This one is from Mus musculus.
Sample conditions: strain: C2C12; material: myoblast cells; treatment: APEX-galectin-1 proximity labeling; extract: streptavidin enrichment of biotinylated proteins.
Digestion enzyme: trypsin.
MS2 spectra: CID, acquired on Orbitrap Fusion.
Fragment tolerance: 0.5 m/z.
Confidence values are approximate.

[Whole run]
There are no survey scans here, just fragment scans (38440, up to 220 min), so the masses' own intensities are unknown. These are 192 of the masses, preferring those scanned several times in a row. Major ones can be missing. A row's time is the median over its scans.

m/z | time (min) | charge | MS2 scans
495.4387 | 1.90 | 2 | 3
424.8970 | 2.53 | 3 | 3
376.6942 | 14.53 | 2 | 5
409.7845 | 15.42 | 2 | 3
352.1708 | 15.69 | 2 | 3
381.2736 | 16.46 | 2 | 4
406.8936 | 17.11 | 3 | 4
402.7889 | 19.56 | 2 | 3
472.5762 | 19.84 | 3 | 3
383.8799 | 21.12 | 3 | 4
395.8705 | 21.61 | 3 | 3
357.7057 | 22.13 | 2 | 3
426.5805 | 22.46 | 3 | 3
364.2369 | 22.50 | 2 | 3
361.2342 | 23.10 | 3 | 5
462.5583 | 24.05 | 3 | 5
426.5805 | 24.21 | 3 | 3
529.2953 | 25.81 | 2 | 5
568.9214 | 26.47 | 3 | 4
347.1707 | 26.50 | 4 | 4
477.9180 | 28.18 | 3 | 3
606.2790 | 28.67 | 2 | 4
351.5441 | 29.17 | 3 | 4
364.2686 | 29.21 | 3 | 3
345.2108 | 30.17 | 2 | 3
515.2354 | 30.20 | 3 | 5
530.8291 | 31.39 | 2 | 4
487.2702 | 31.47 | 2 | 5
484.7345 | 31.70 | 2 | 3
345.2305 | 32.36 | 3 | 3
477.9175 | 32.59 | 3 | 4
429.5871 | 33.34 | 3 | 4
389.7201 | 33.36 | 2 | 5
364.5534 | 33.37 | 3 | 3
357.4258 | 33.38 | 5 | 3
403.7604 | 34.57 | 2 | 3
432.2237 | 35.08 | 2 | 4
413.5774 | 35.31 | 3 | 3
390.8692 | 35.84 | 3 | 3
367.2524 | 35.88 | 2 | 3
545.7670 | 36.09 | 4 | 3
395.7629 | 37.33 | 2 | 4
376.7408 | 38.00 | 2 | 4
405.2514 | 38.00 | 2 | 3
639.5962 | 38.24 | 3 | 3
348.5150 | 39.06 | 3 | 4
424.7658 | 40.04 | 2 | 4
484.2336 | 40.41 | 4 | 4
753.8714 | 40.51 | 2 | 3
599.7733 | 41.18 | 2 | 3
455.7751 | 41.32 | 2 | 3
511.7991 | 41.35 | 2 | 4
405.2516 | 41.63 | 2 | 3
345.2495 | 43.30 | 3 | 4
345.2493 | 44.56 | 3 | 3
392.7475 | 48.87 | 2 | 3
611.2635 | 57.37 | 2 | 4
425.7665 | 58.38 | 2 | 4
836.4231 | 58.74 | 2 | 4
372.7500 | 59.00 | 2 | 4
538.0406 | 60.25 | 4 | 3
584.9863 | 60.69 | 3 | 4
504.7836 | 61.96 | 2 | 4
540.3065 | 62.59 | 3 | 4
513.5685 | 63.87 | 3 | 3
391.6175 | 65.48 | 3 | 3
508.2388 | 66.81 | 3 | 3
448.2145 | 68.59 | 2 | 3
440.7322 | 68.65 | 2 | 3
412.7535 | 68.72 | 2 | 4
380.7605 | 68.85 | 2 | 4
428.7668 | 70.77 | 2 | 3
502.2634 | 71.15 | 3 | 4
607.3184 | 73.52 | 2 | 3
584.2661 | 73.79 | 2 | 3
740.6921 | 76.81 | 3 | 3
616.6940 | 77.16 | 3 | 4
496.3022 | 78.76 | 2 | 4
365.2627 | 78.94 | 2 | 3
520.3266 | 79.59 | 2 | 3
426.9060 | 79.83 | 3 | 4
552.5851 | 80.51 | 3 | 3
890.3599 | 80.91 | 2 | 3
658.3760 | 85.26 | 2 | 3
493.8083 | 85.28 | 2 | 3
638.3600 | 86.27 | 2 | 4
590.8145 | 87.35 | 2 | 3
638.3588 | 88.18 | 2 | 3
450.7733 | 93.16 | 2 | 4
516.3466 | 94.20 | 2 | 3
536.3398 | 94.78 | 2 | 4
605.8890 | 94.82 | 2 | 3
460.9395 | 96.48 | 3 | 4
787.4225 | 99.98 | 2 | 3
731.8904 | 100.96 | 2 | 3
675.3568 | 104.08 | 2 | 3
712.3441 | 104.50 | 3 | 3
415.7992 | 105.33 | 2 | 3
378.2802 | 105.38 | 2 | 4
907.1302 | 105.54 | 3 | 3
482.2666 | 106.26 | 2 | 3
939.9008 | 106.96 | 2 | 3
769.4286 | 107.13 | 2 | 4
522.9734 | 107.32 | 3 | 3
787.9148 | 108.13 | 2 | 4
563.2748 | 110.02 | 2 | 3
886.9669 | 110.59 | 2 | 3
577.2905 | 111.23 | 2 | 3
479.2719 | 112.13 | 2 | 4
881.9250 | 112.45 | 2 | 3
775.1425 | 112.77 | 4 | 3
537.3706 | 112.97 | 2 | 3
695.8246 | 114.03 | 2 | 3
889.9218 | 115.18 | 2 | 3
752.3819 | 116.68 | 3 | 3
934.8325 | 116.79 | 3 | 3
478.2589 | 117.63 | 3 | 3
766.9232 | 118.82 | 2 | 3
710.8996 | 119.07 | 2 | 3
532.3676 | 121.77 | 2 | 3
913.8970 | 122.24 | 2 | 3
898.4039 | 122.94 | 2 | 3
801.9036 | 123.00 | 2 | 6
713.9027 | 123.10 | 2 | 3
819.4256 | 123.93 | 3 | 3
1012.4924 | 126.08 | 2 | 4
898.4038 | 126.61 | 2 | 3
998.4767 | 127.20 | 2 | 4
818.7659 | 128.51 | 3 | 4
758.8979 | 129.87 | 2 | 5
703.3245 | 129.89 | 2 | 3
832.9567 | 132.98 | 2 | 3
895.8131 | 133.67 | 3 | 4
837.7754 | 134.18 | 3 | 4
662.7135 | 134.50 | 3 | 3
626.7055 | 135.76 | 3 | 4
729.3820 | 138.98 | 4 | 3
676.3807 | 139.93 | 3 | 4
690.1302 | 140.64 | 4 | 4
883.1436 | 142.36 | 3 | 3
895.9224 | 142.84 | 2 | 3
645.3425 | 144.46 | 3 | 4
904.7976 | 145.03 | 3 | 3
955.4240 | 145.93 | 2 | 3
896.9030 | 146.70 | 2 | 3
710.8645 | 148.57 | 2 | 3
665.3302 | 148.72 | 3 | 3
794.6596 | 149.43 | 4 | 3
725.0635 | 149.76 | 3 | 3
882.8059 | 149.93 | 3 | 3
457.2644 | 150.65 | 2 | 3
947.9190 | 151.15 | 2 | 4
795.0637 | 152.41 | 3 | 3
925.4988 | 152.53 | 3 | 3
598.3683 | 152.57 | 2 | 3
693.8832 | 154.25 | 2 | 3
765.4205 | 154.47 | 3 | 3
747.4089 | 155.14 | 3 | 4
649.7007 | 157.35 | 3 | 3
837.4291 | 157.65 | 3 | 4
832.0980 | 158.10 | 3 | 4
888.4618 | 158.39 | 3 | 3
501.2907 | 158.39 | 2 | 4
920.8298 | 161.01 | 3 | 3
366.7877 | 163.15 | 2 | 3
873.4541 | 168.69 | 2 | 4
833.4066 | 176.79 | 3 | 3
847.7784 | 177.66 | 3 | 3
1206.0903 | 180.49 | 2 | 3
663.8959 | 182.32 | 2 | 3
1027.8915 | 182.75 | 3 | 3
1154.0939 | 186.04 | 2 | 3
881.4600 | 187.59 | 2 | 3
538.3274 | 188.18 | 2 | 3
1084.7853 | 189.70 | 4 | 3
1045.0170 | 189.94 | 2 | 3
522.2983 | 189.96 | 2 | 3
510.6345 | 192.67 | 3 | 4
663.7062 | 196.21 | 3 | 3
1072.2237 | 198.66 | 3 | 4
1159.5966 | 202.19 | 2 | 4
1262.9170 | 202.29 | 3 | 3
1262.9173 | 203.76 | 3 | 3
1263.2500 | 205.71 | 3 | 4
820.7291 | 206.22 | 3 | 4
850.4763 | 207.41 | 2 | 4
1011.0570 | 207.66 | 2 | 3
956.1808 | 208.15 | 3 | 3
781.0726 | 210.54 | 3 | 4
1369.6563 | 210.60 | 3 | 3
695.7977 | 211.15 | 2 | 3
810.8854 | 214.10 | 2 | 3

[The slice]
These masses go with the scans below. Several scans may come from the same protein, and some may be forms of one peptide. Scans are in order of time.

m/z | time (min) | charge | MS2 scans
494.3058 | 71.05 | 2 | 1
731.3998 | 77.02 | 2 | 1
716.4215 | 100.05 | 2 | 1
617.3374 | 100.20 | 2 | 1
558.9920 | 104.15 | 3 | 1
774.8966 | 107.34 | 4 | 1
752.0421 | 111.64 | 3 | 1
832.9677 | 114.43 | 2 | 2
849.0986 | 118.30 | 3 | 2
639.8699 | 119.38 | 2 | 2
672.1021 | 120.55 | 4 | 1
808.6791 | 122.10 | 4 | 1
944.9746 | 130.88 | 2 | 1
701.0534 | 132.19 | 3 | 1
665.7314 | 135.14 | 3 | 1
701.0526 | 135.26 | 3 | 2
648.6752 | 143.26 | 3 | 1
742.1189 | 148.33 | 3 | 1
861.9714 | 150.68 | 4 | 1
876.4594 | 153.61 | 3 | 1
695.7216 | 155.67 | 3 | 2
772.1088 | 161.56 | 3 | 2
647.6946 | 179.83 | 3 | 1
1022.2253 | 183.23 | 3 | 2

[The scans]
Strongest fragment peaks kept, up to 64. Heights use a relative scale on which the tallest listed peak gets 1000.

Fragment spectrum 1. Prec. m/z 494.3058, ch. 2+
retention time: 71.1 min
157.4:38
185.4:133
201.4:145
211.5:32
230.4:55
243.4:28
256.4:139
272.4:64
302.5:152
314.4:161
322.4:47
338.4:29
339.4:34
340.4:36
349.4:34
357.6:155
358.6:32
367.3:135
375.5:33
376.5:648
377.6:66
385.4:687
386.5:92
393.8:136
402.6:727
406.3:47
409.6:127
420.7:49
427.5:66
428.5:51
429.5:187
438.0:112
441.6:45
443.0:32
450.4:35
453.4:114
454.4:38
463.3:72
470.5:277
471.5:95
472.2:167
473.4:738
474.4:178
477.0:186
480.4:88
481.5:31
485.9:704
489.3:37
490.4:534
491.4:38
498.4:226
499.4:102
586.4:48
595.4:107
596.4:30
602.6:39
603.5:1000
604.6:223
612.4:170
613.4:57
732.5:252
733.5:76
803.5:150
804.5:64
Interpreted peaks:
157.4  a2
185.4  b2
256.4  b3
367.3  b4-H2O
376.5  y1
377.6  y1 13C
385.4  b4
386.5  b4 13C
402.6  y5²⁺
438.0  y6²⁺
473.4  y2-NH3
474.4  y2-NH3 13C
480.4  b5-H2O
481.5  b5-H2O 13C
490.4  y2
491.4  y2 13C
498.4  b5
499.4  b5 13C
586.4  y3-NH3
595.4  b6-NH3
596.4  b6-NH3 13C
603.5  y3
604.6  y3 13C
612.4  b6
613.4  b6 13C
732.5  y4
733.5  y4 13C
803.5  y5
804.5  y5 13C
Possible identities:
1) LAAELNK(tmt) | 0.99
Source protein: Propionyl-CoA carboxylase alpha chain, mitochondrial (Pcca, Q91ZA3) (or a close relative)

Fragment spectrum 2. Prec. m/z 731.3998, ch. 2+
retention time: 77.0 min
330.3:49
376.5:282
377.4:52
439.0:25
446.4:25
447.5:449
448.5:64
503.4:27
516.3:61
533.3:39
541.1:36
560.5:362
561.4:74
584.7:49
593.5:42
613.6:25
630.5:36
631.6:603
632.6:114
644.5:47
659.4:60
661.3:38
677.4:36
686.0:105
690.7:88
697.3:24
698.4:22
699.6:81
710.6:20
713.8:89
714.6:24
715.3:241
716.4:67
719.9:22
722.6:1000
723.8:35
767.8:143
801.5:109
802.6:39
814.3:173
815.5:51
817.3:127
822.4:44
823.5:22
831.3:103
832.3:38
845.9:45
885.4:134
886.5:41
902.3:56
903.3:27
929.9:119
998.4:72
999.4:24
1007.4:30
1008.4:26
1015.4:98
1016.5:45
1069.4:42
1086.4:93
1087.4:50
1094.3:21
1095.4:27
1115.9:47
Interpreted peaks:
330.3  b3-NH3
376.5  y1
377.4  y1 13C
447.5  y2
448.5  y2 13C
516.3  b5-NH3
533.3  b5
560.5  y3
561.4  y3 13C
631.6  y4
632.6  y4 13C
661.3  b6
715.3  b7-NH3
716.4  b7-NH3 13C
722.6  precursor-H2O²⁺
801.5  y6
802.6  y6 13C
814.3  b8-NH3
815.5  b8-NH3 13C
831.3  b8
832.3  b8 13C
885.4  b9-NH3
886.5  b9-NH3 13C
902.3  b9
903.3  b9 13C
929.9  y7
1015.4  b10
1016.5  b10 13C
1086.4  b11
1087.4  b11 13C
Possible identities:
1) QAM(ox)GEQAVALAK(tmt) | 0.99
Source protein: Propionyl-CoA carboxylase alpha chain, mitochondrial (Pcca, Q91ZA3)

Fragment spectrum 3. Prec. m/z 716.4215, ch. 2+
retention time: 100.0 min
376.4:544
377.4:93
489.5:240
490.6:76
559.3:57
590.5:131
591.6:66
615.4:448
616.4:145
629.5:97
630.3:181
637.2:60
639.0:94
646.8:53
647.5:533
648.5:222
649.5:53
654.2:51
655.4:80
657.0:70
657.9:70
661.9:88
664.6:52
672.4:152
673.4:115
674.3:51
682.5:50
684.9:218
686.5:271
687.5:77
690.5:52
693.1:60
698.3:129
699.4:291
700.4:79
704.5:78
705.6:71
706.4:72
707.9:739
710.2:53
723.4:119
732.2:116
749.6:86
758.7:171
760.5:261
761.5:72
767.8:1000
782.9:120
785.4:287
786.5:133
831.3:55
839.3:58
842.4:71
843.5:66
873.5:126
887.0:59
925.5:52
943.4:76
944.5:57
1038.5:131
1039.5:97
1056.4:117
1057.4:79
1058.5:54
Interpreted peaks:
376.4  y1
377.4  y1 13C
489.5  y2
490.6  y2 13C
559.3  b5
590.5  y3
591.6  y3 13C
629.5  y9²⁺ or y4-H2O
647.5  y4
648.5  y4 13C
654.2  b6-H2O
655.4  b6-NH3
672.4  b6
760.5  y5
761.5  y5 13C
785.4  b7
786.5  b7 13C
842.4  b8
873.5  y6
925.5  b9-H2O
943.4  b9
944.5  b9 13C
1038.5  b10-H2O
1039.5  b10-H2O 13C
Possible identities:
1) SSQQQLLGTLK(tmt) | 0.99
Source protein: Propionyl-CoA carboxylase alpha chain, mitochondrial (Pcca, Q91ZA3)

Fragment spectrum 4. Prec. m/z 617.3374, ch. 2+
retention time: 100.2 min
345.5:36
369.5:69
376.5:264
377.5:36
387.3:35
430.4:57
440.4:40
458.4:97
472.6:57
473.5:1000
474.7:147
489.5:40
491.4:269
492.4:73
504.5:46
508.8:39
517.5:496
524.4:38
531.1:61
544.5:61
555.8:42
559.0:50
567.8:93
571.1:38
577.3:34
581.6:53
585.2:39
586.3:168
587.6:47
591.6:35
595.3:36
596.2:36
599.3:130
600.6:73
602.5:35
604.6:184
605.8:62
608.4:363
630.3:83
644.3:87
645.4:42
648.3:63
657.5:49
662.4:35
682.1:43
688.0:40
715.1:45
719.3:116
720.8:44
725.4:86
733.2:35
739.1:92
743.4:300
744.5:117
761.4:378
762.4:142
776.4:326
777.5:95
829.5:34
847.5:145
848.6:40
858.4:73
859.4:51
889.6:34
Interpreted peaks:
376.5  y1
377.5  y1 13C
387.3  b3
458.4  b4
491.4  y2
492.4  y2 13C
517.5  y7²⁺
567.8  y8²⁺
586.3  y3-H2O
604.6  y3
608.4  precursor-H2O²⁺
630.3  b6
719.3  y4
725.4  b7-H2O
743.4  b7
744.5  b7 13C
776.4  y5
777.5  y5 13C
829.5  y6-H2O
847.5  y6
848.6  y6 13C
858.4  b8
859.4  b8 13C
Possible identities:
1) VTWAGDLDK(tmt) | 0.99
Source protein: Myelin protein zero-like protein 1 (Mpzl1, Q3TEW6)

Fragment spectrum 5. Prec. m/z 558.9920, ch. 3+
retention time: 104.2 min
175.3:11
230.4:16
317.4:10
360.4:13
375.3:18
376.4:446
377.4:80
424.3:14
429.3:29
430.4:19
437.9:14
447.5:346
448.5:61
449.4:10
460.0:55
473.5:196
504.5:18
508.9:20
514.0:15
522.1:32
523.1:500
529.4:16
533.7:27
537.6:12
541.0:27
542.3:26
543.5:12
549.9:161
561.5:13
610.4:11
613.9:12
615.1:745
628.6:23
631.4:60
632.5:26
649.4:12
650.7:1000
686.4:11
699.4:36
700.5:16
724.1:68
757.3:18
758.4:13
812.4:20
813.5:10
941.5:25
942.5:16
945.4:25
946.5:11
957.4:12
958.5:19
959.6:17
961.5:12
Against scan 2, the neutral mass is about 213.17 Da heavier. Shared peaks include that scan's y1, y2 and y4.
Interpreted peaks:
376.4  y1
377.4  y1 13C
447.5  y2
448.5  y2 13C
473.5  b7²⁺
523.1  b8²⁺
615.1  b10²⁺
631.4  y4
632.5  y4 13C
650.7  b11²⁺
945.4  b7
946.5  b7 13C
Possible identities:
1) (tmt)-QAMGEQAVALAK(tmt) | 0.99
Source protein: Propionyl-CoA carboxylase alpha chain, mitochondrial (Pcca, Q91ZA3)

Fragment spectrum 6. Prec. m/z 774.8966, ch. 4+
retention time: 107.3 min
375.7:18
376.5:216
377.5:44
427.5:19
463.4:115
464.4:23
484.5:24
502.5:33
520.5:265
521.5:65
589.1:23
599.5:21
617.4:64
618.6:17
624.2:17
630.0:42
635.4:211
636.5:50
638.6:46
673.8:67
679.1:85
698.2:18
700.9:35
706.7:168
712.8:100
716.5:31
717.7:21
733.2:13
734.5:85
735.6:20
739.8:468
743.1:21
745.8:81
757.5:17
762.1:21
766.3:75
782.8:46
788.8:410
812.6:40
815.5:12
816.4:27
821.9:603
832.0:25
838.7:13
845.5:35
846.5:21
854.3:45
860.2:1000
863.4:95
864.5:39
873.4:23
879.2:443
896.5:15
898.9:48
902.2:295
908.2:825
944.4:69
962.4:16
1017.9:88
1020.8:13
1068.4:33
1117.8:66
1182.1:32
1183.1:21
Interpreted peaks:
376.5  y1
377.5  y1 13C
463.4  y2
464.4  y2 13C
502.5  y3-H2O
520.5  y3
521.5  y3 13C
589.1  b8²⁺
617.4  y4-H2O
618.6  y4-H2O 13C
635.4  y4
636.5  y4 13C
638.6  b9²⁺
679.1  b17³⁺
712.8  b18³⁺
716.5  y5-H2O
734.5  y5
735.6  y5 13C
745.8  b19³⁺
788.8  b20³⁺
821.9  b21³⁺
845.5  y6-H2O
860.2  b14²⁺
863.4  y6
864.5  y6 13C
879.2  b23³⁺
908.2  b24³⁺ or b15²⁺
1017.9  b17²⁺
1068.4  b18²⁺
1117.8  b19²⁺
1182.1  b20²⁺
Possible identities:
1) (tmt)-LHDEDHTVVASNNGPAFTVEVDGSK(tmt) | 0.99
Source protein: Propionyl-CoA carboxylase alpha chain, mitochondrial (Pcca, Q91ZA3)

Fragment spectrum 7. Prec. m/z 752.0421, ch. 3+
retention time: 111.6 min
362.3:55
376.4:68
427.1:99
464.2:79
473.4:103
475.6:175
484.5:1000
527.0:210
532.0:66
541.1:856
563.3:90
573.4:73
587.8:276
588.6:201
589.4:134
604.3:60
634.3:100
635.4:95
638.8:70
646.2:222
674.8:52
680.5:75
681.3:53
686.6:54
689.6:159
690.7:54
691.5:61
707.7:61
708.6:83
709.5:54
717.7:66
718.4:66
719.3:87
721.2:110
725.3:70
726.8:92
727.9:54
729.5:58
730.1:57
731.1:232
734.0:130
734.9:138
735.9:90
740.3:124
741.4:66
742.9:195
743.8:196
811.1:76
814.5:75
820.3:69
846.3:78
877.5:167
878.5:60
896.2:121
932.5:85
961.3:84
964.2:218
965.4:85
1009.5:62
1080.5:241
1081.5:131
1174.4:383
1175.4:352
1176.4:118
Interpreted peaks:
362.3  b3²⁺
464.2  y3
484.5  b5²⁺
541.1  b11³⁺ or b6²⁺
563.3  y4
587.8  y10²⁺
634.3  y5
646.2  b8²⁺
689.6  b9²⁺
717.7  b10²⁺
820.3  y6
846.3  b12²⁺
877.5  y7
878.5  y7 13C
896.2  b13²⁺
964.2  y8
965.4  y8 13C
1080.5  b6
1081.5  b6 13C
1174.4  y10
1175.4  y10 13C
Possible identities:
1) (tmt)-HK(succ)QEDIPISGWAVEC(cam)R | 0.85
2) something unlisted | 0.15
Source protein: Propionyl-CoA carboxylase alpha chain, mitochondrial (Pcca, Q91ZA3)

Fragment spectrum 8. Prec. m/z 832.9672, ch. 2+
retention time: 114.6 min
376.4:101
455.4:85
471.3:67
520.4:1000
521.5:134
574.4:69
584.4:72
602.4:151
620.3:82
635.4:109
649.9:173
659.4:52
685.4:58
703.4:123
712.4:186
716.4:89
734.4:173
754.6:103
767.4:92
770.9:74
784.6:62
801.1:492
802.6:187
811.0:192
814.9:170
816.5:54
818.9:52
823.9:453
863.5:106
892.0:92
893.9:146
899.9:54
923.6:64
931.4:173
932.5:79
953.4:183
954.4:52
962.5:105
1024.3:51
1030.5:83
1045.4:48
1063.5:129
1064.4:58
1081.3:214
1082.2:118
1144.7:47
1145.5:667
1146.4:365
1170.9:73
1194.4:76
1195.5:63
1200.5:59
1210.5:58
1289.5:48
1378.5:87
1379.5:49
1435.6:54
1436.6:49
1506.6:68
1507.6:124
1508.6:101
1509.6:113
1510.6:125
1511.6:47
Relative to scan 6, the neutral mass is about 1431.64 Da lighter. Recurring here: that scan's y1, y3, y4, y5 and y6.
Interpreted peaks:
376.4  y1
455.4  b3
520.4  y3
521.5  y3 13C
574.4  a4
584.4  b4-H2O
602.4  b4
635.4  y4
685.4  b5-H2O
703.4  b5
716.4  y5-H2O
734.4  y5
784.6  b6-H2O
802.6  b6
823.9  precursor-H2O²⁺
863.5  y6
931.4  b7
932.5  b7 13C
962.5  y7
1030.5  b8
1045.4  y8-H2O
1063.5  y8
1064.4  y8 13C
1145.5  b9
1146.4  b9 13C
1210.5  y9
1289.5  b11
1378.5  y11
1379.5  y11 13C
Possible identities:
1) (tmt)-GPAFTVEVDGSK(tmt) | 0.99
Source protein: Propionyl-CoA carboxylase alpha chain, mitochondrial (Pcca, Q91ZA3)

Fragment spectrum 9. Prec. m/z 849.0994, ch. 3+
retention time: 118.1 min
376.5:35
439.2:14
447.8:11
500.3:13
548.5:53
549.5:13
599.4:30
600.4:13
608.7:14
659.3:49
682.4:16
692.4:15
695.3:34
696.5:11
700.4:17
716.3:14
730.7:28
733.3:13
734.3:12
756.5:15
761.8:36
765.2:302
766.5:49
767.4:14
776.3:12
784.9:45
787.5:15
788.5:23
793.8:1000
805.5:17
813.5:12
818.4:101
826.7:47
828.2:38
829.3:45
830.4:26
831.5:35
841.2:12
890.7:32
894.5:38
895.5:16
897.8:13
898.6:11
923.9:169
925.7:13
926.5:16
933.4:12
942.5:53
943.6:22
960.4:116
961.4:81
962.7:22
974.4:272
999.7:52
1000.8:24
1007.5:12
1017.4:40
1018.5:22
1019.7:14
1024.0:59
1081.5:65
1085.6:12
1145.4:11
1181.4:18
Interpreted peaks:
376.5  y1
548.5  y3
549.5  y3 13C
599.4  b6
600.4  b6 13C
695.3  y4
696.5  y4 13C
765.2  y12²⁺
766.5  y5
767.4  y5 13C
793.8  y13²⁺
826.7  b16²⁺
829.3  b8-H2O
830.4  b8-H2O 13C
890.7  b17²⁺
894.5  y6
895.5  y6 13C
923.9  y15²⁺
942.5  b9-H2O
943.6  b9-H2O 13C
960.4  b9
961.4  b9 13C
974.4  y16²⁺
1017.4  b10
1018.5  b10 13C
Possible identities:
1) LAAEDVTFIGPDTHAIQAM(ox)GDK(tmt) | 0.99
Source protein: Propionyl-CoA carboxylase alpha chain, mitochondrial (Pcca, Q91ZA3)

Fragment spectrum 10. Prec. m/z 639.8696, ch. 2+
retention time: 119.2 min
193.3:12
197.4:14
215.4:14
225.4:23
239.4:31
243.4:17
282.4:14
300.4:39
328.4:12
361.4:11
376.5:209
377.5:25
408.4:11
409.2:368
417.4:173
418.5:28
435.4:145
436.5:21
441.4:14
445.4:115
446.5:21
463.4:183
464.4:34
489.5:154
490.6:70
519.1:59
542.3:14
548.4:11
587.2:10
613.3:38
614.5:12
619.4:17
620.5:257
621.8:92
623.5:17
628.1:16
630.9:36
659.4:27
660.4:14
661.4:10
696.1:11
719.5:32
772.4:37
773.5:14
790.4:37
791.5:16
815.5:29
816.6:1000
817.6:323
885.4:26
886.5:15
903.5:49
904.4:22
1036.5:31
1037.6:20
Interpreted peaks:
225.4  b2-H2O
300.4  b3
376.5  y1
377.5  y1 13C
409.2  y5²⁺
435.4  a4
445.4  b4-H2O
446.5  b4-H2O 13C
463.4  b4
464.4  b4 13C
489.5  y2
519.1  y7²⁺
620.5  y3
630.9  precursor-H2O²⁺
659.4  b6
660.4  b6 13C
719.5  y4
772.4  b7-H2O
773.5  b7-H2O 13C
790.4  b7
791.5  b7 13C
816.6  y5
817.6  y5 13C
903.5  b8
904.4  b8 13C
1036.5  y7
1037.6  y7 13C
Possible identities:
1) EIGYPVMIK(tmt) | 0.99
Source protein: Propionyl-CoA carboxylase alpha chain, mitochondrial (Pcca, Q91ZA3)

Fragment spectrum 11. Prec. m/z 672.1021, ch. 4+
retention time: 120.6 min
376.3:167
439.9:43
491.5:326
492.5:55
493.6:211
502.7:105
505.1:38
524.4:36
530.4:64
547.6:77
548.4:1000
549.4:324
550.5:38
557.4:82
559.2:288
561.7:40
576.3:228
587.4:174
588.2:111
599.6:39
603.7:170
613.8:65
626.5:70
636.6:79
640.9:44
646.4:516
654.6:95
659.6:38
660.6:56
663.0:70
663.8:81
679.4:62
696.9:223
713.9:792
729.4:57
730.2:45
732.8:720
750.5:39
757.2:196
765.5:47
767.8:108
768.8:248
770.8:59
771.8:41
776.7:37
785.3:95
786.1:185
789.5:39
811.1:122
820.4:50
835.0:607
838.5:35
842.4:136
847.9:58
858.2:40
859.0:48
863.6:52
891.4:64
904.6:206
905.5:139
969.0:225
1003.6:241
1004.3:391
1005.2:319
Interpreted peaks:
376.3  y1
491.5  y2
492.5  y2 13C
530.4  y3-H2O
548.4  y3
549.4  y3 13C
559.2  b10²⁺
587.4  b11²⁺
603.7  b17³⁺
646.4  b18³⁺
679.4  y4
732.8  b21³⁺
750.5  y5
757.2  y12²⁺
785.3  y13²⁺
842.4  y14²⁺
904.6  b17²⁺
1003.6  b9
1004.3  b19²⁺
Possible identities:
1) RLAAEDVTFIGPDTHAIQAMGDK(tmt) | 0.90
Source protein: Propionyl-CoA carboxylase alpha chain, mitochondrial (Pcca, Q91ZA3)

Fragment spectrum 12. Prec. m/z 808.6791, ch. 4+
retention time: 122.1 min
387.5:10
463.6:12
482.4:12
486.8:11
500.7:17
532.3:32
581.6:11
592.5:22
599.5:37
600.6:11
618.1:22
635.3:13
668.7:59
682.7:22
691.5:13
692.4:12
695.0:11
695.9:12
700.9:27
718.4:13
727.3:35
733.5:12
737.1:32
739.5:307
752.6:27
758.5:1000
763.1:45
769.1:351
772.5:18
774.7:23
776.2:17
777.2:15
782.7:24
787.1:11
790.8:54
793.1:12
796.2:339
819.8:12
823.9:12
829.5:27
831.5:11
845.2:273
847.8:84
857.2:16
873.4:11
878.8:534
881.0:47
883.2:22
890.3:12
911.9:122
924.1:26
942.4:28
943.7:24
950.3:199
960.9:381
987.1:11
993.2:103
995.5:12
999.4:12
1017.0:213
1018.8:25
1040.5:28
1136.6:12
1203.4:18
Interpreted peaks:
532.3  y5²⁺
592.5  y3
599.5  b6
600.6  b6 13C
727.3  y9²⁺
739.5  y16³⁺
758.5  y17³⁺
796.2  y18³⁺
845.2  y19³⁺
847.8  b8
878.8  y20³⁺
911.9  y21³⁺
950.3  y22³⁺
960.9  b9
993.2  y23³⁺ or y14-H2O²⁺
1017.0  y24³⁺
Possible identities:
1) LAAEDVTFIGPDTHAIQAM(ox)GDK(tmt)IESK(tmt) | 0.99
Source protein: Propionyl-CoA carboxylase alpha chain, mitochondrial (Pcca, Q91ZA3)

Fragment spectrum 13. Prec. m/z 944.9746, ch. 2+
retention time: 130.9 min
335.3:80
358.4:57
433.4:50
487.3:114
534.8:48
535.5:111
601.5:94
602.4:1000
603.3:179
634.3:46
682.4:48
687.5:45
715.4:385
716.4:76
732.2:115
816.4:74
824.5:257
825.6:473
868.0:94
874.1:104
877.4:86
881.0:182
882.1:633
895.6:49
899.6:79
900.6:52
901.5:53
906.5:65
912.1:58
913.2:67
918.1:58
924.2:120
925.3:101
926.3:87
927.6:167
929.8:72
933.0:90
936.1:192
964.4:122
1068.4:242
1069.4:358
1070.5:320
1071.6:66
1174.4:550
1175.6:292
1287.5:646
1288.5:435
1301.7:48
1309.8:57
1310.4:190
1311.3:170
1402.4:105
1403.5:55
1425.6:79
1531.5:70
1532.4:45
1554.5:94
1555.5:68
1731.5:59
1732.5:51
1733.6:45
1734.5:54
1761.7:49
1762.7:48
Compared with scan 7, this peptide measures about 365.17 Da lighter. Recurring here: scan 7's y5, y7, y8 and y10. Shifted by that mass: scan 7's b6 to 715.4 (b4 here).
Interpreted peaks:
358.4  b1
487.3  b2
602.4  b3
603.3  b3 13C
634.3  y5
715.4  b4
716.4  b4 13C
877.4  y7
936.1  precursor-H2O²⁺
964.4  y8
1069.4  b8
1174.4  y10
1175.6  y10 13C
1287.5  y11
1288.5  y11 13C
1309.8  b10-NH3
1402.4  y12
1403.5  y12 13C
1425.6  b11
1531.5  y13
1532.4  y13 13C
1554.5  b12
1555.5  b12 13C
Possible identities:
1) (tmt)-QEDIPISGWAVEC(cam)R | 0.99
Source protein: Propionyl-CoA carboxylase alpha chain, mitochondrial (Pcca, Q91ZA3)

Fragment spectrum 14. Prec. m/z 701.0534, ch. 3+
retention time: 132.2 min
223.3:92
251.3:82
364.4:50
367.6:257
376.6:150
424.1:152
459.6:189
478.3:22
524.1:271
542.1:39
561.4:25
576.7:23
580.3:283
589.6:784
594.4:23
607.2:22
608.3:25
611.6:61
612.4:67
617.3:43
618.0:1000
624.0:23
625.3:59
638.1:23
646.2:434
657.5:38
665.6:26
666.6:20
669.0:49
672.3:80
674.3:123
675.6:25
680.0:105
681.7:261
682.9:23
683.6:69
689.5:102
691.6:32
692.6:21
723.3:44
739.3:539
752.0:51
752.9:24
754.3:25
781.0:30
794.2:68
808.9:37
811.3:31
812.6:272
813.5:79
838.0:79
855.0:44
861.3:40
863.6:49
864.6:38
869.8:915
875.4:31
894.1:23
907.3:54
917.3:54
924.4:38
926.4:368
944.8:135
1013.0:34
Interpreted peaks:
251.3  b2
364.4  b3
367.6  y2²⁺
424.1  y3²⁺
459.6  y4²⁺
478.3  b4
524.1  y5²⁺
580.3  y11³⁺
589.6  y6²⁺
607.2  b5-H2O
608.3  b5-NH3
618.0  y12³⁺
625.3  b5
646.2  y7²⁺
672.3  y13³⁺ or y8-H2O²⁺
681.7  y8²⁺
739.3  y9²⁺
811.3  b7
812.6  y10²⁺
863.6  b13²⁺
869.8  y11²⁺
924.4  b8
926.4  y12²⁺
Possible identities:
1) SYLNM(ox)DAIMEAIK(tmt)K(tmt) | 0.99
Source protein: Propionyl-CoA carboxylase alpha chain, mitochondrial (Pcca, Q91ZA3)

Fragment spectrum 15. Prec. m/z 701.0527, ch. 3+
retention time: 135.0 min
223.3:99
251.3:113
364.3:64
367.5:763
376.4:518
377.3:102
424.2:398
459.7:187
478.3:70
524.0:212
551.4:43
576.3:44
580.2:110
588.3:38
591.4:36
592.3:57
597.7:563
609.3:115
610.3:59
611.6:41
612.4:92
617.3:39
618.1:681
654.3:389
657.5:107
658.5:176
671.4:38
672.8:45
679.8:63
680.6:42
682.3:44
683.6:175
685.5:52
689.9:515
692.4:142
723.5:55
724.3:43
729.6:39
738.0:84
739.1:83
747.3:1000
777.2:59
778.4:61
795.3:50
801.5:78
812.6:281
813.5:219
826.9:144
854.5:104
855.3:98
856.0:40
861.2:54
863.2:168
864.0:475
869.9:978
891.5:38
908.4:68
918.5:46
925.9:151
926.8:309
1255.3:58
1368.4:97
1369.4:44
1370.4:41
Same precursor as scan 14, but 3 min later. A modification may sit on another residue here, which would move the fragments between the two sites. Shared peaks include that scan's y2²⁺, y3²⁺, y4²⁺, y5²⁺, y10²⁺, y11²⁺, y11³⁺ and y12³⁺.
Interpreted peaks:
223.3  a2
251.3  b2
364.3  b3
367.5  y2²⁺
376.4  y1
377.3  y1 13C
424.2  y3²⁺
459.7  y4²⁺
478.3  b4
524.0  y5²⁺
580.2  y11³⁺
591.4  b5-H2O
592.3  b5-NH3
597.7  y6²⁺
609.3  b5
610.3  b5 13C
618.1  y12³⁺
654.3  y7²⁺
689.9  y8²⁺
738.0  y9-H2O²⁺
747.3  y9²⁺
795.3  b7
812.6  y10²⁺
854.5  b13-H2O²⁺
869.9  y11²⁺
908.4  b8
Possible identities:
1) SYLNMDAIM(ox)EAIK(tmt)K(tmt) | 0.99
Source protein: Propionyl-CoA carboxylase alpha chain, mitochondrial (Pcca, Q91ZA3)

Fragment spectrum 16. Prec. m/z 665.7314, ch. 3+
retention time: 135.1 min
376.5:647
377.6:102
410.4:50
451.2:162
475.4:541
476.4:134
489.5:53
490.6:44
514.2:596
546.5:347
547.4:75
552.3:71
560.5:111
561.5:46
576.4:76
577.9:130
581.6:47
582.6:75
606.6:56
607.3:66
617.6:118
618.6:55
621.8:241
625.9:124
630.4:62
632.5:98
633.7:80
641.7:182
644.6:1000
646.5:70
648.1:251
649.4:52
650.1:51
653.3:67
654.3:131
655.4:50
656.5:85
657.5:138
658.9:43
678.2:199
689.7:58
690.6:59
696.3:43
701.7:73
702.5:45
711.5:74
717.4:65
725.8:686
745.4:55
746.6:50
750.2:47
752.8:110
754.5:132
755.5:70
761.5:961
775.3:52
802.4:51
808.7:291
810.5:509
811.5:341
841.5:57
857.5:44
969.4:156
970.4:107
Interpreted peaks:
376.5  y1
377.6  y1 13C
475.4  y2
476.4  y2 13C
514.2  y8²⁺
546.5  y3
547.4  y3 13C
577.9  y9²⁺
617.6  y4
618.6  y4 13C
621.8  y10²⁺
625.9  b12²⁺
641.7  b6
678.2  y11²⁺
725.8  b14²⁺
745.4  y5
754.5  b7
755.5  b7 13C
810.5  b16²⁺
841.5  b8
Possible identities:
1) LQVSNVLSQPLAQAAVK(tmt) | 0.99
Source protein: Dolichyl-diphosphooligosaccharide--protein glycosyltransferase subunit 2 (Rpn2, Q9DBG6)

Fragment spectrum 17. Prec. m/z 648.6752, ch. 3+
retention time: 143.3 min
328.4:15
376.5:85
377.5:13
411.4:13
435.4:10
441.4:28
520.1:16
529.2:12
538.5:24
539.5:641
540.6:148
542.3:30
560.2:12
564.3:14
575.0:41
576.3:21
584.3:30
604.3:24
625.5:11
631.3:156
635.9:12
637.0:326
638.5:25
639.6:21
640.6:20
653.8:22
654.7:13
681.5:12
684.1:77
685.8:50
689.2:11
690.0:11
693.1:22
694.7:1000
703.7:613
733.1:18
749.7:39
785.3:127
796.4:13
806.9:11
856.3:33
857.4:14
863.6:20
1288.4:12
Interpreted peaks:
376.5  y1
377.5  y1 13C
539.5  y2
540.6  y2 13C
542.3  b6-H2O
575.0  b11²⁺
638.5  y3
653.8  b13²⁺
684.1  y10-H2O²⁺
693.1  y10²⁺
694.7  b14-H2O²⁺
703.7  b14²⁺
749.7  y11-H2O²⁺
785.3  b15²⁺
863.6  y14-H2O²⁺
Possible identities:
1) EAGGNMSIQFLGTVYK(tmt) | 0.85
2) something unlisted | 0.15
Source protein: Propionyl-CoA carboxylase alpha chain, mitochondrial (Pcca, Q91ZA3)

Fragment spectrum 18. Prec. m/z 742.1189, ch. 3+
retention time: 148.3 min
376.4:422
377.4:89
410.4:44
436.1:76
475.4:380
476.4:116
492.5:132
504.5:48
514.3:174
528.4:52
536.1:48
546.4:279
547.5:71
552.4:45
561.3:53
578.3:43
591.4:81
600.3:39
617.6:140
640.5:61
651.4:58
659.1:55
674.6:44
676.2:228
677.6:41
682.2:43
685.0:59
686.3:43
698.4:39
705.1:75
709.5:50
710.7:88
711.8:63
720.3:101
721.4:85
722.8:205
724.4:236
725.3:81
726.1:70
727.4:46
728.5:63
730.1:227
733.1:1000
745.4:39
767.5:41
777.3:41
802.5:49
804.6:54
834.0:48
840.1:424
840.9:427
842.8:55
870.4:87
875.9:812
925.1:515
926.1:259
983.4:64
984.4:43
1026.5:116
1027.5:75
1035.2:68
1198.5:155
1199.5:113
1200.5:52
Relative to scan 16, this peptide measures about 229.16 Da heavier. The peaks in common include that scan's y1, y2, y3, y4, y5 and y8²⁺. Moved by the same mass, divided by the ion's charge: scan 16's b6 to 870.4, b14²⁺ to 840.1, b16²⁺ to 925.1.
Interpreted peaks:
376.4  y1
377.4  y1 13C
475.4  y2
476.4  y2 13C
492.5  b7²⁺
514.3  y8²⁺
528.4  y3-H2O
546.4  y3
547.5  y3 13C
552.4  b3-H2O
617.6  y4
640.5  b4-NH3
705.1  b11²⁺
728.5  y5-NH3
745.4  y5
804.6  b13²⁺
840.1  b14²⁺
870.4  b6
875.9  b15²⁺
925.1  b16²⁺
1026.5  y8
1027.5  y8 13C
1198.5  b9
1199.5  b9 13C
Possible identities:
1) (tmt)-LQVSNVLSQPLAQAAVK(tmt) | 0.99
Source protein: Dolichyl-diphosphooligosaccharide--protein glycosyltransferase subunit 2 (Rpn2, Q9DBG6)

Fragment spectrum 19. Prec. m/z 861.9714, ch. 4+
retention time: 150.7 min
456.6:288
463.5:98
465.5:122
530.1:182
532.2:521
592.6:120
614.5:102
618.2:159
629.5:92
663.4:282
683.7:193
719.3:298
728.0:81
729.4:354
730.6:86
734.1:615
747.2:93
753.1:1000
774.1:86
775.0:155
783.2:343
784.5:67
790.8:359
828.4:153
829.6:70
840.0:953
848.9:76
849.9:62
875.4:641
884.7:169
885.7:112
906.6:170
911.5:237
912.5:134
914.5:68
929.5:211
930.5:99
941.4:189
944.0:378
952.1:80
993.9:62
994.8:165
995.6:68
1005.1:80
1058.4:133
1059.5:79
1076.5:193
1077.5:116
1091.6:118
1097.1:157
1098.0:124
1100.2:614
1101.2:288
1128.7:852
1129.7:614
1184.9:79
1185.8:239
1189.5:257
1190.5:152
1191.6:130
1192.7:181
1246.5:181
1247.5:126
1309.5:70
Interpreted peaks:
532.2  y5²⁺
614.5  b4
629.5  y13³⁺
729.4  b5
730.6  b5 13C
734.1  y16³⁺
753.1  y17³⁺
783.2  y10²⁺
790.8  y18³⁺
828.4  b6
848.9  b14²⁺
875.4  b15-H2O²⁺ or y12²⁺
884.7  b15²⁺
911.5  b7-H2O
912.5  b7-H2O 13C
929.5  b7
930.5  b7 13C
941.4  b16²⁺
944.0  y13²⁺
952.1  b23³⁺
993.9  y14²⁺
1005.1  b17²⁺
1058.4  b8-H2O
1059.5  b8-H2O 13C
1076.5  b8
1077.5  b8 13C
1097.1  b19-H2O²⁺
1100.2  y16²⁺
1128.7  y17²⁺
1184.9  y18²⁺
1189.5  b9
1190.5  b9 13C
1246.5  b10
1247.5  b10 13C
1309.5  y20²⁺
Possible identities:
1) (tmt)-LAAEDVTFIGPDTHAIQAMGDK(tmt)IESK(tmt) | 0.99
Source protein: Propionyl-CoA carboxylase alpha chain, mitochondrial (Pcca, Q91ZA3)

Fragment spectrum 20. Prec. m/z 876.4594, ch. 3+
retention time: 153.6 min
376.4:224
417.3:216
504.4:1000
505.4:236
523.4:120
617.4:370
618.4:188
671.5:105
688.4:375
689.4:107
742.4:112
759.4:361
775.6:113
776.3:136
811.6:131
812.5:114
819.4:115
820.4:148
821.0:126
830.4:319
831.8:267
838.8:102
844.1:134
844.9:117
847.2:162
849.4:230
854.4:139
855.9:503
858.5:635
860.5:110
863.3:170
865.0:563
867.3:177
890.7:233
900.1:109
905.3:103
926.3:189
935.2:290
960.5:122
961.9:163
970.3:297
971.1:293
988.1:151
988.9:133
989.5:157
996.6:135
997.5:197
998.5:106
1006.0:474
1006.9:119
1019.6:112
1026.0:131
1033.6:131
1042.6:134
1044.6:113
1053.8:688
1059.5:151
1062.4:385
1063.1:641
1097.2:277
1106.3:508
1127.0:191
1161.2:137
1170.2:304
Interpreted peaks:
417.3  y3
504.4  y4
505.4  y4 13C
617.4  y5
688.4  y6
689.4  y6 13C
759.4  y7
811.6  b13-H2O²⁺
830.4  y8
935.2  b16²⁺
1006.0  b18²⁺
1042.6  y11-NH3
1053.8  b19-H2O²⁺
1062.4  b19²⁺
1097.2  b20-H2O²⁺
1106.3  b20²⁺
1170.2  b21²⁺
Possible identities:
1) K(tmt)NFESLSEAFSVASAAAALSQNR | 0.85
2) something unlisted | 0.15
Source protein: Dolichyl-diphosphooligosaccharide--protein glycosyltransferase subunit 2 (Rpn2, Q9DBG6)

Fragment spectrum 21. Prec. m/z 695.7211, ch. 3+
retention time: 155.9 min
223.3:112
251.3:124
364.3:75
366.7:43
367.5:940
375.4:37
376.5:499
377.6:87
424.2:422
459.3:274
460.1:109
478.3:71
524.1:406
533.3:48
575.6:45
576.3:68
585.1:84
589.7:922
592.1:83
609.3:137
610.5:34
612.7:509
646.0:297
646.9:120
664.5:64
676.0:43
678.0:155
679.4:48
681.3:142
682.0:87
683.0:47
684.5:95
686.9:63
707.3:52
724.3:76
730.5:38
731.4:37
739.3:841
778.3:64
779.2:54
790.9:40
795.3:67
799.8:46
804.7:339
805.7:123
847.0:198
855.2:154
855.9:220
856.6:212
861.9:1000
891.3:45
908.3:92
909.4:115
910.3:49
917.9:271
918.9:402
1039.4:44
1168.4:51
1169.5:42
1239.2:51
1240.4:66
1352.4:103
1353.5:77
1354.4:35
Compared with scan 15, this peptide measures about 15.99 Da lighter. Recurring here: that scan's b3, b4, b5, b7, y1, y2²⁺, y3²⁺ and y5²⁺. Moved by the same mass, divided by the ion's charge: scan 15's y6²⁺ to 589.7, y7²⁺ to 646.0, y9²⁺ to 739.3, y10²⁺ to 804.7, y11²⁺ to 861.9.
Interpreted peaks:
223.3  a2
251.3  b2
364.3  b3
367.5  y2²⁺
376.5  y1
377.6  y1 13C
424.2  y3²⁺
478.3  b4
524.1  y5²⁺
585.1  b10²⁺
589.7  y6²⁺
609.3  b5
610.5  b5 13C
612.7  y12³⁺
646.0  y7²⁺
724.3  b6
739.3  y9²⁺
795.3  b7
804.7  y10²⁺
855.9  b13²⁺
861.9  y11²⁺
909.4  y12-H2O²⁺
917.9  y4
1039.4  b9
Possible identities:
1) SYLNMDAIMEAIK(tmt)K(tmt) | 0.99
Source protein: Propionyl-CoA carboxylase alpha chain, mitochondrial (Pcca, Q91ZA3)

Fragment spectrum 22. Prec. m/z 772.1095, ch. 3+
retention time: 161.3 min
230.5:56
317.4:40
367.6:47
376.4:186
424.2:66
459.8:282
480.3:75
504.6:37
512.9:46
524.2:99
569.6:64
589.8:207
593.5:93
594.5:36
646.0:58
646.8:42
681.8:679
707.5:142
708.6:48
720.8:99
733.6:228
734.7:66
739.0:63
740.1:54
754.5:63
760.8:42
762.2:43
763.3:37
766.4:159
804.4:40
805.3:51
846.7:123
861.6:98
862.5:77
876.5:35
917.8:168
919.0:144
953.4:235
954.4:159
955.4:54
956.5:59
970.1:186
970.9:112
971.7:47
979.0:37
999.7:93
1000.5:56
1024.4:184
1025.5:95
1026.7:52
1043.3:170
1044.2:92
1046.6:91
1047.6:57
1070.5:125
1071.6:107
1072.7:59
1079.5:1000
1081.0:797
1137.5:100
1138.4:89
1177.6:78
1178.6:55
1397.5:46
Against scan 21, the neutral mass is about 229.17 Da heavier. Recurring here: scan 21's y3²⁺, y4, y5²⁺, y6²⁺, y7²⁺, y9²⁺, y10²⁺ and y11²⁺. Shifted by that mass: scan 21's b2 to 480.3, b3 to 593.5, b4 to 707.5, b6 to 953.4, b7 to 1024.4.
Interpreted peaks:
317.4  b1
367.6  y2²⁺
376.4  y1
424.2  y3²⁺
459.8  y4²⁺
480.3  b2
512.9  b7²⁺
524.2  y5²⁺
569.6  b8²⁺
589.8  y6²⁺
593.5  b3
594.5  b3 13C
646.0  y7²⁺
681.8  y8²⁺
707.5  b4
708.6  b4 13C
733.6  y2
734.7  y2 13C
739.0  y9²⁺
766.4  precursor-H2O³⁺
804.4  y10²⁺
846.7  y3
861.6  y11²⁺
917.8  y4
953.4  b6
954.4  b6 13C
970.1  b13²⁺
999.7  y13²⁺
1024.4  b7
1025.5  b7 13C
1046.6  y5
1047.6  y5 13C
1137.5  b8
1138.4  b8 13C
Possible identities:
1) (tmt)-SYLNMDAIMEAIK(tmt)K(tmt) | 0.99
Source protein: Propionyl-CoA carboxylase alpha chain, mitochondrial (Pcca, Q91ZA3)

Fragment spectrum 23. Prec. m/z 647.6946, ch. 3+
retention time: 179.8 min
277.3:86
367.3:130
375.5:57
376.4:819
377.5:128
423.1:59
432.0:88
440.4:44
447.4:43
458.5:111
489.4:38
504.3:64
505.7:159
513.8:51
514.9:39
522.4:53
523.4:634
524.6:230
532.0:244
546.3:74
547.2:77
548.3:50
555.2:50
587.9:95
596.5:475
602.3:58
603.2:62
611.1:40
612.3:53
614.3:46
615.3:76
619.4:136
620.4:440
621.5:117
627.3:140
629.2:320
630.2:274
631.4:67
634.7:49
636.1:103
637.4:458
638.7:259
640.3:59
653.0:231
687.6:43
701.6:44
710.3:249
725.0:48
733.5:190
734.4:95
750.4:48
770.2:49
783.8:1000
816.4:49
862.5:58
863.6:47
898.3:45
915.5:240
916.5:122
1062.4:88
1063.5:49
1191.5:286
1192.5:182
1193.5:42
Interpreted peaks:
376.4  y1
377.5  y1 13C
440.4  y5²⁺
458.5  b9²⁺
513.8  y6²⁺
523.4  y2
532.0  b10²⁺
546.3  b5
596.5  b11²⁺
619.4  y3-H2O
620.4  y8²⁺
627.3  b6-H2O
637.4  y3
653.0  b12²⁺
710.3  b13²⁺
733.5  y4-NH3
734.4  y4-NH3 13C
750.4  y4
783.8  b14²⁺
816.4  b8
915.5  b9
916.5  b9 13C
1062.4  b10
1063.5  b10 13C
1191.5  b11
1192.5  b11 13C
Possible identities:
1) TPFSLVGNVFELNFK(tmt) | 0.99
Source protein: Dolichyl-diphosphooligosaccharide--protein glycosyltransferase subunit 2 (Rpn2, Q9DBG6)

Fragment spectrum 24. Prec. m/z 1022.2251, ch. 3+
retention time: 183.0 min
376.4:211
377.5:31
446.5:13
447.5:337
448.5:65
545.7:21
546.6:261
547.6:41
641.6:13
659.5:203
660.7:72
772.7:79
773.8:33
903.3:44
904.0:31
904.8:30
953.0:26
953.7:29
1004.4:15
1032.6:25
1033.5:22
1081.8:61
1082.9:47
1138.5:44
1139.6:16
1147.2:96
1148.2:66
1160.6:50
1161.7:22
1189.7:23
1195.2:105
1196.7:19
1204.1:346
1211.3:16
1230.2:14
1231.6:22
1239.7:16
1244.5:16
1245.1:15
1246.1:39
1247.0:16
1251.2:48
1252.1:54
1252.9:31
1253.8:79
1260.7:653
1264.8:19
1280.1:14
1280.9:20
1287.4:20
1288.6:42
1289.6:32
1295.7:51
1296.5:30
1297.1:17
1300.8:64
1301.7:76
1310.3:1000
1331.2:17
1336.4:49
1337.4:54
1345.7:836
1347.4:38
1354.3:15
Interpreted peaks:
376.4  y1
377.5  y1 13C
447.5  y2
448.5  y2 13C
546.6  y3
547.6  y3 13C
659.5  y4
660.7  y4 13C
772.7  y5
773.8  y5 13C
1147.2  b20²⁺
1251.2  b22-H2O²⁺
1300.8  b23-H2O²⁺
1336.4  b24-H2O²⁺
Possible identities:
1) LQVEHPVTEC(cam)ITGLDLVQEMILVAK(tmt) | 0.90
Source protein: Propionyl-CoA carboxylase alpha chain, mitochondrial (Pcca, Q91ZA3)

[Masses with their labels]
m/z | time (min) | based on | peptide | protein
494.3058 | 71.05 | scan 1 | LAAELNK(tmt) | Pcca (or a close relative)
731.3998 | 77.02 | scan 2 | QAM(ox)GEQAVALAK(tmt) | Pcca
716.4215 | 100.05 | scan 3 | SSQQQLLGTLK(tmt) | Pcca
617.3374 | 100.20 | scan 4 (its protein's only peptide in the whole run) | VTWAGDLDK(tmt) | Mpzl1 (rests on one peptide)
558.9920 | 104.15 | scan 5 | (tmt)-QAMGEQAVALAK(tmt) | Pcca
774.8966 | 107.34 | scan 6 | (tmt)-LHDEDHTVVASNNGPAFTVEVDGSK(tmt) | Pcca
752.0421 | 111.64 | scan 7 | (tmt)-HK(succ)QEDIPISGWAVEC(cam)R | Pcca
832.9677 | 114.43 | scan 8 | (tmt)-GPAFTVEVDGSK(tmt) | Pcca
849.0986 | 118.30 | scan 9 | LAAEDVTFIGPDTHAIQAM(ox)GDK(tmt) | Pcca
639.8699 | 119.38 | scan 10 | EIGYPVMIK(tmt) | Pcca
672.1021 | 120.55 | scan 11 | RLAAEDVTFIGPDTHAIQAMGDK(tmt) | Pcca
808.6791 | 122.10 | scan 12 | LAAEDVTFIGPDTHAIQAM(ox)GDK(tmt)IESK(tmt) | Pcca
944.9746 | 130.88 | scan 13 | (tmt)-QEDIPISGWAVEC(cam)R | Pcca
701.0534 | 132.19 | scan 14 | SYLNM(ox)DAIMEAIK(tmt)K(tmt) | Pcca
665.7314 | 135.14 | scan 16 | LQVSNVLSQPLAQAAVK(tmt) | Rpn2
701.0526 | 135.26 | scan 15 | SYLNMDAIM(ox)EAIK(tmt)K(tmt) | Pcca
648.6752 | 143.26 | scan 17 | EAGGNMSIQFLGTVYK(tmt) | Pcca
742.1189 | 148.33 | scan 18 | (tmt)-LQVSNVLSQPLAQAAVK(tmt) | Rpn2
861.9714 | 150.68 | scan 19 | (tmt)-LAAEDVTFIGPDTHAIQAMGDK(tmt)IESK(tmt) | Pcca
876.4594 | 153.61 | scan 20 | K(tmt)NFESLSEAFSVASAAAALSQNR | Rpn2
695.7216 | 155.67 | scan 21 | SYLNMDAIMEAIK(tmt)K(tmt) | Pcca
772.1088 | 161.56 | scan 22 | (tmt)-SYLNMDAIMEAIK(tmt)K(tmt) | Pcca
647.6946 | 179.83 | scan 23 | TPFSLVGNVFELNFK(tmt) | Rpn2
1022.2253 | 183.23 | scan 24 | LQVEHPVTEC(cam)ITGLDLVQEMILVAK(tmt) | Pcca

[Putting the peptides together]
- Scans 1, 2, 3, 5, 6, 7, 8, 9, 10, 11, 12, 13, 14, 15, 17, 19, 21, 22 and 24: 14 peptides of Propionyl-CoA carboxylase alpha chain, mitochondrial (Pcca, Q91ZA3). These scans cover residues 21-31, 116-129, 151-177, 207-215, 310-321, 350-374, 380-395, 561-585, 616-631 and 638-644 of its 724 residues. 1 of the peptides could also come from a close relative.
- Scans 16, 18, 20 and 23: 3 peptides of Dolichyl-diphosphooligosaccharide--protein glycosyltransferase subunit 2 (Rpn2, Q9DBG6). These scans cover residues 244-266, 290-306 and 323-337 of its 631 residues.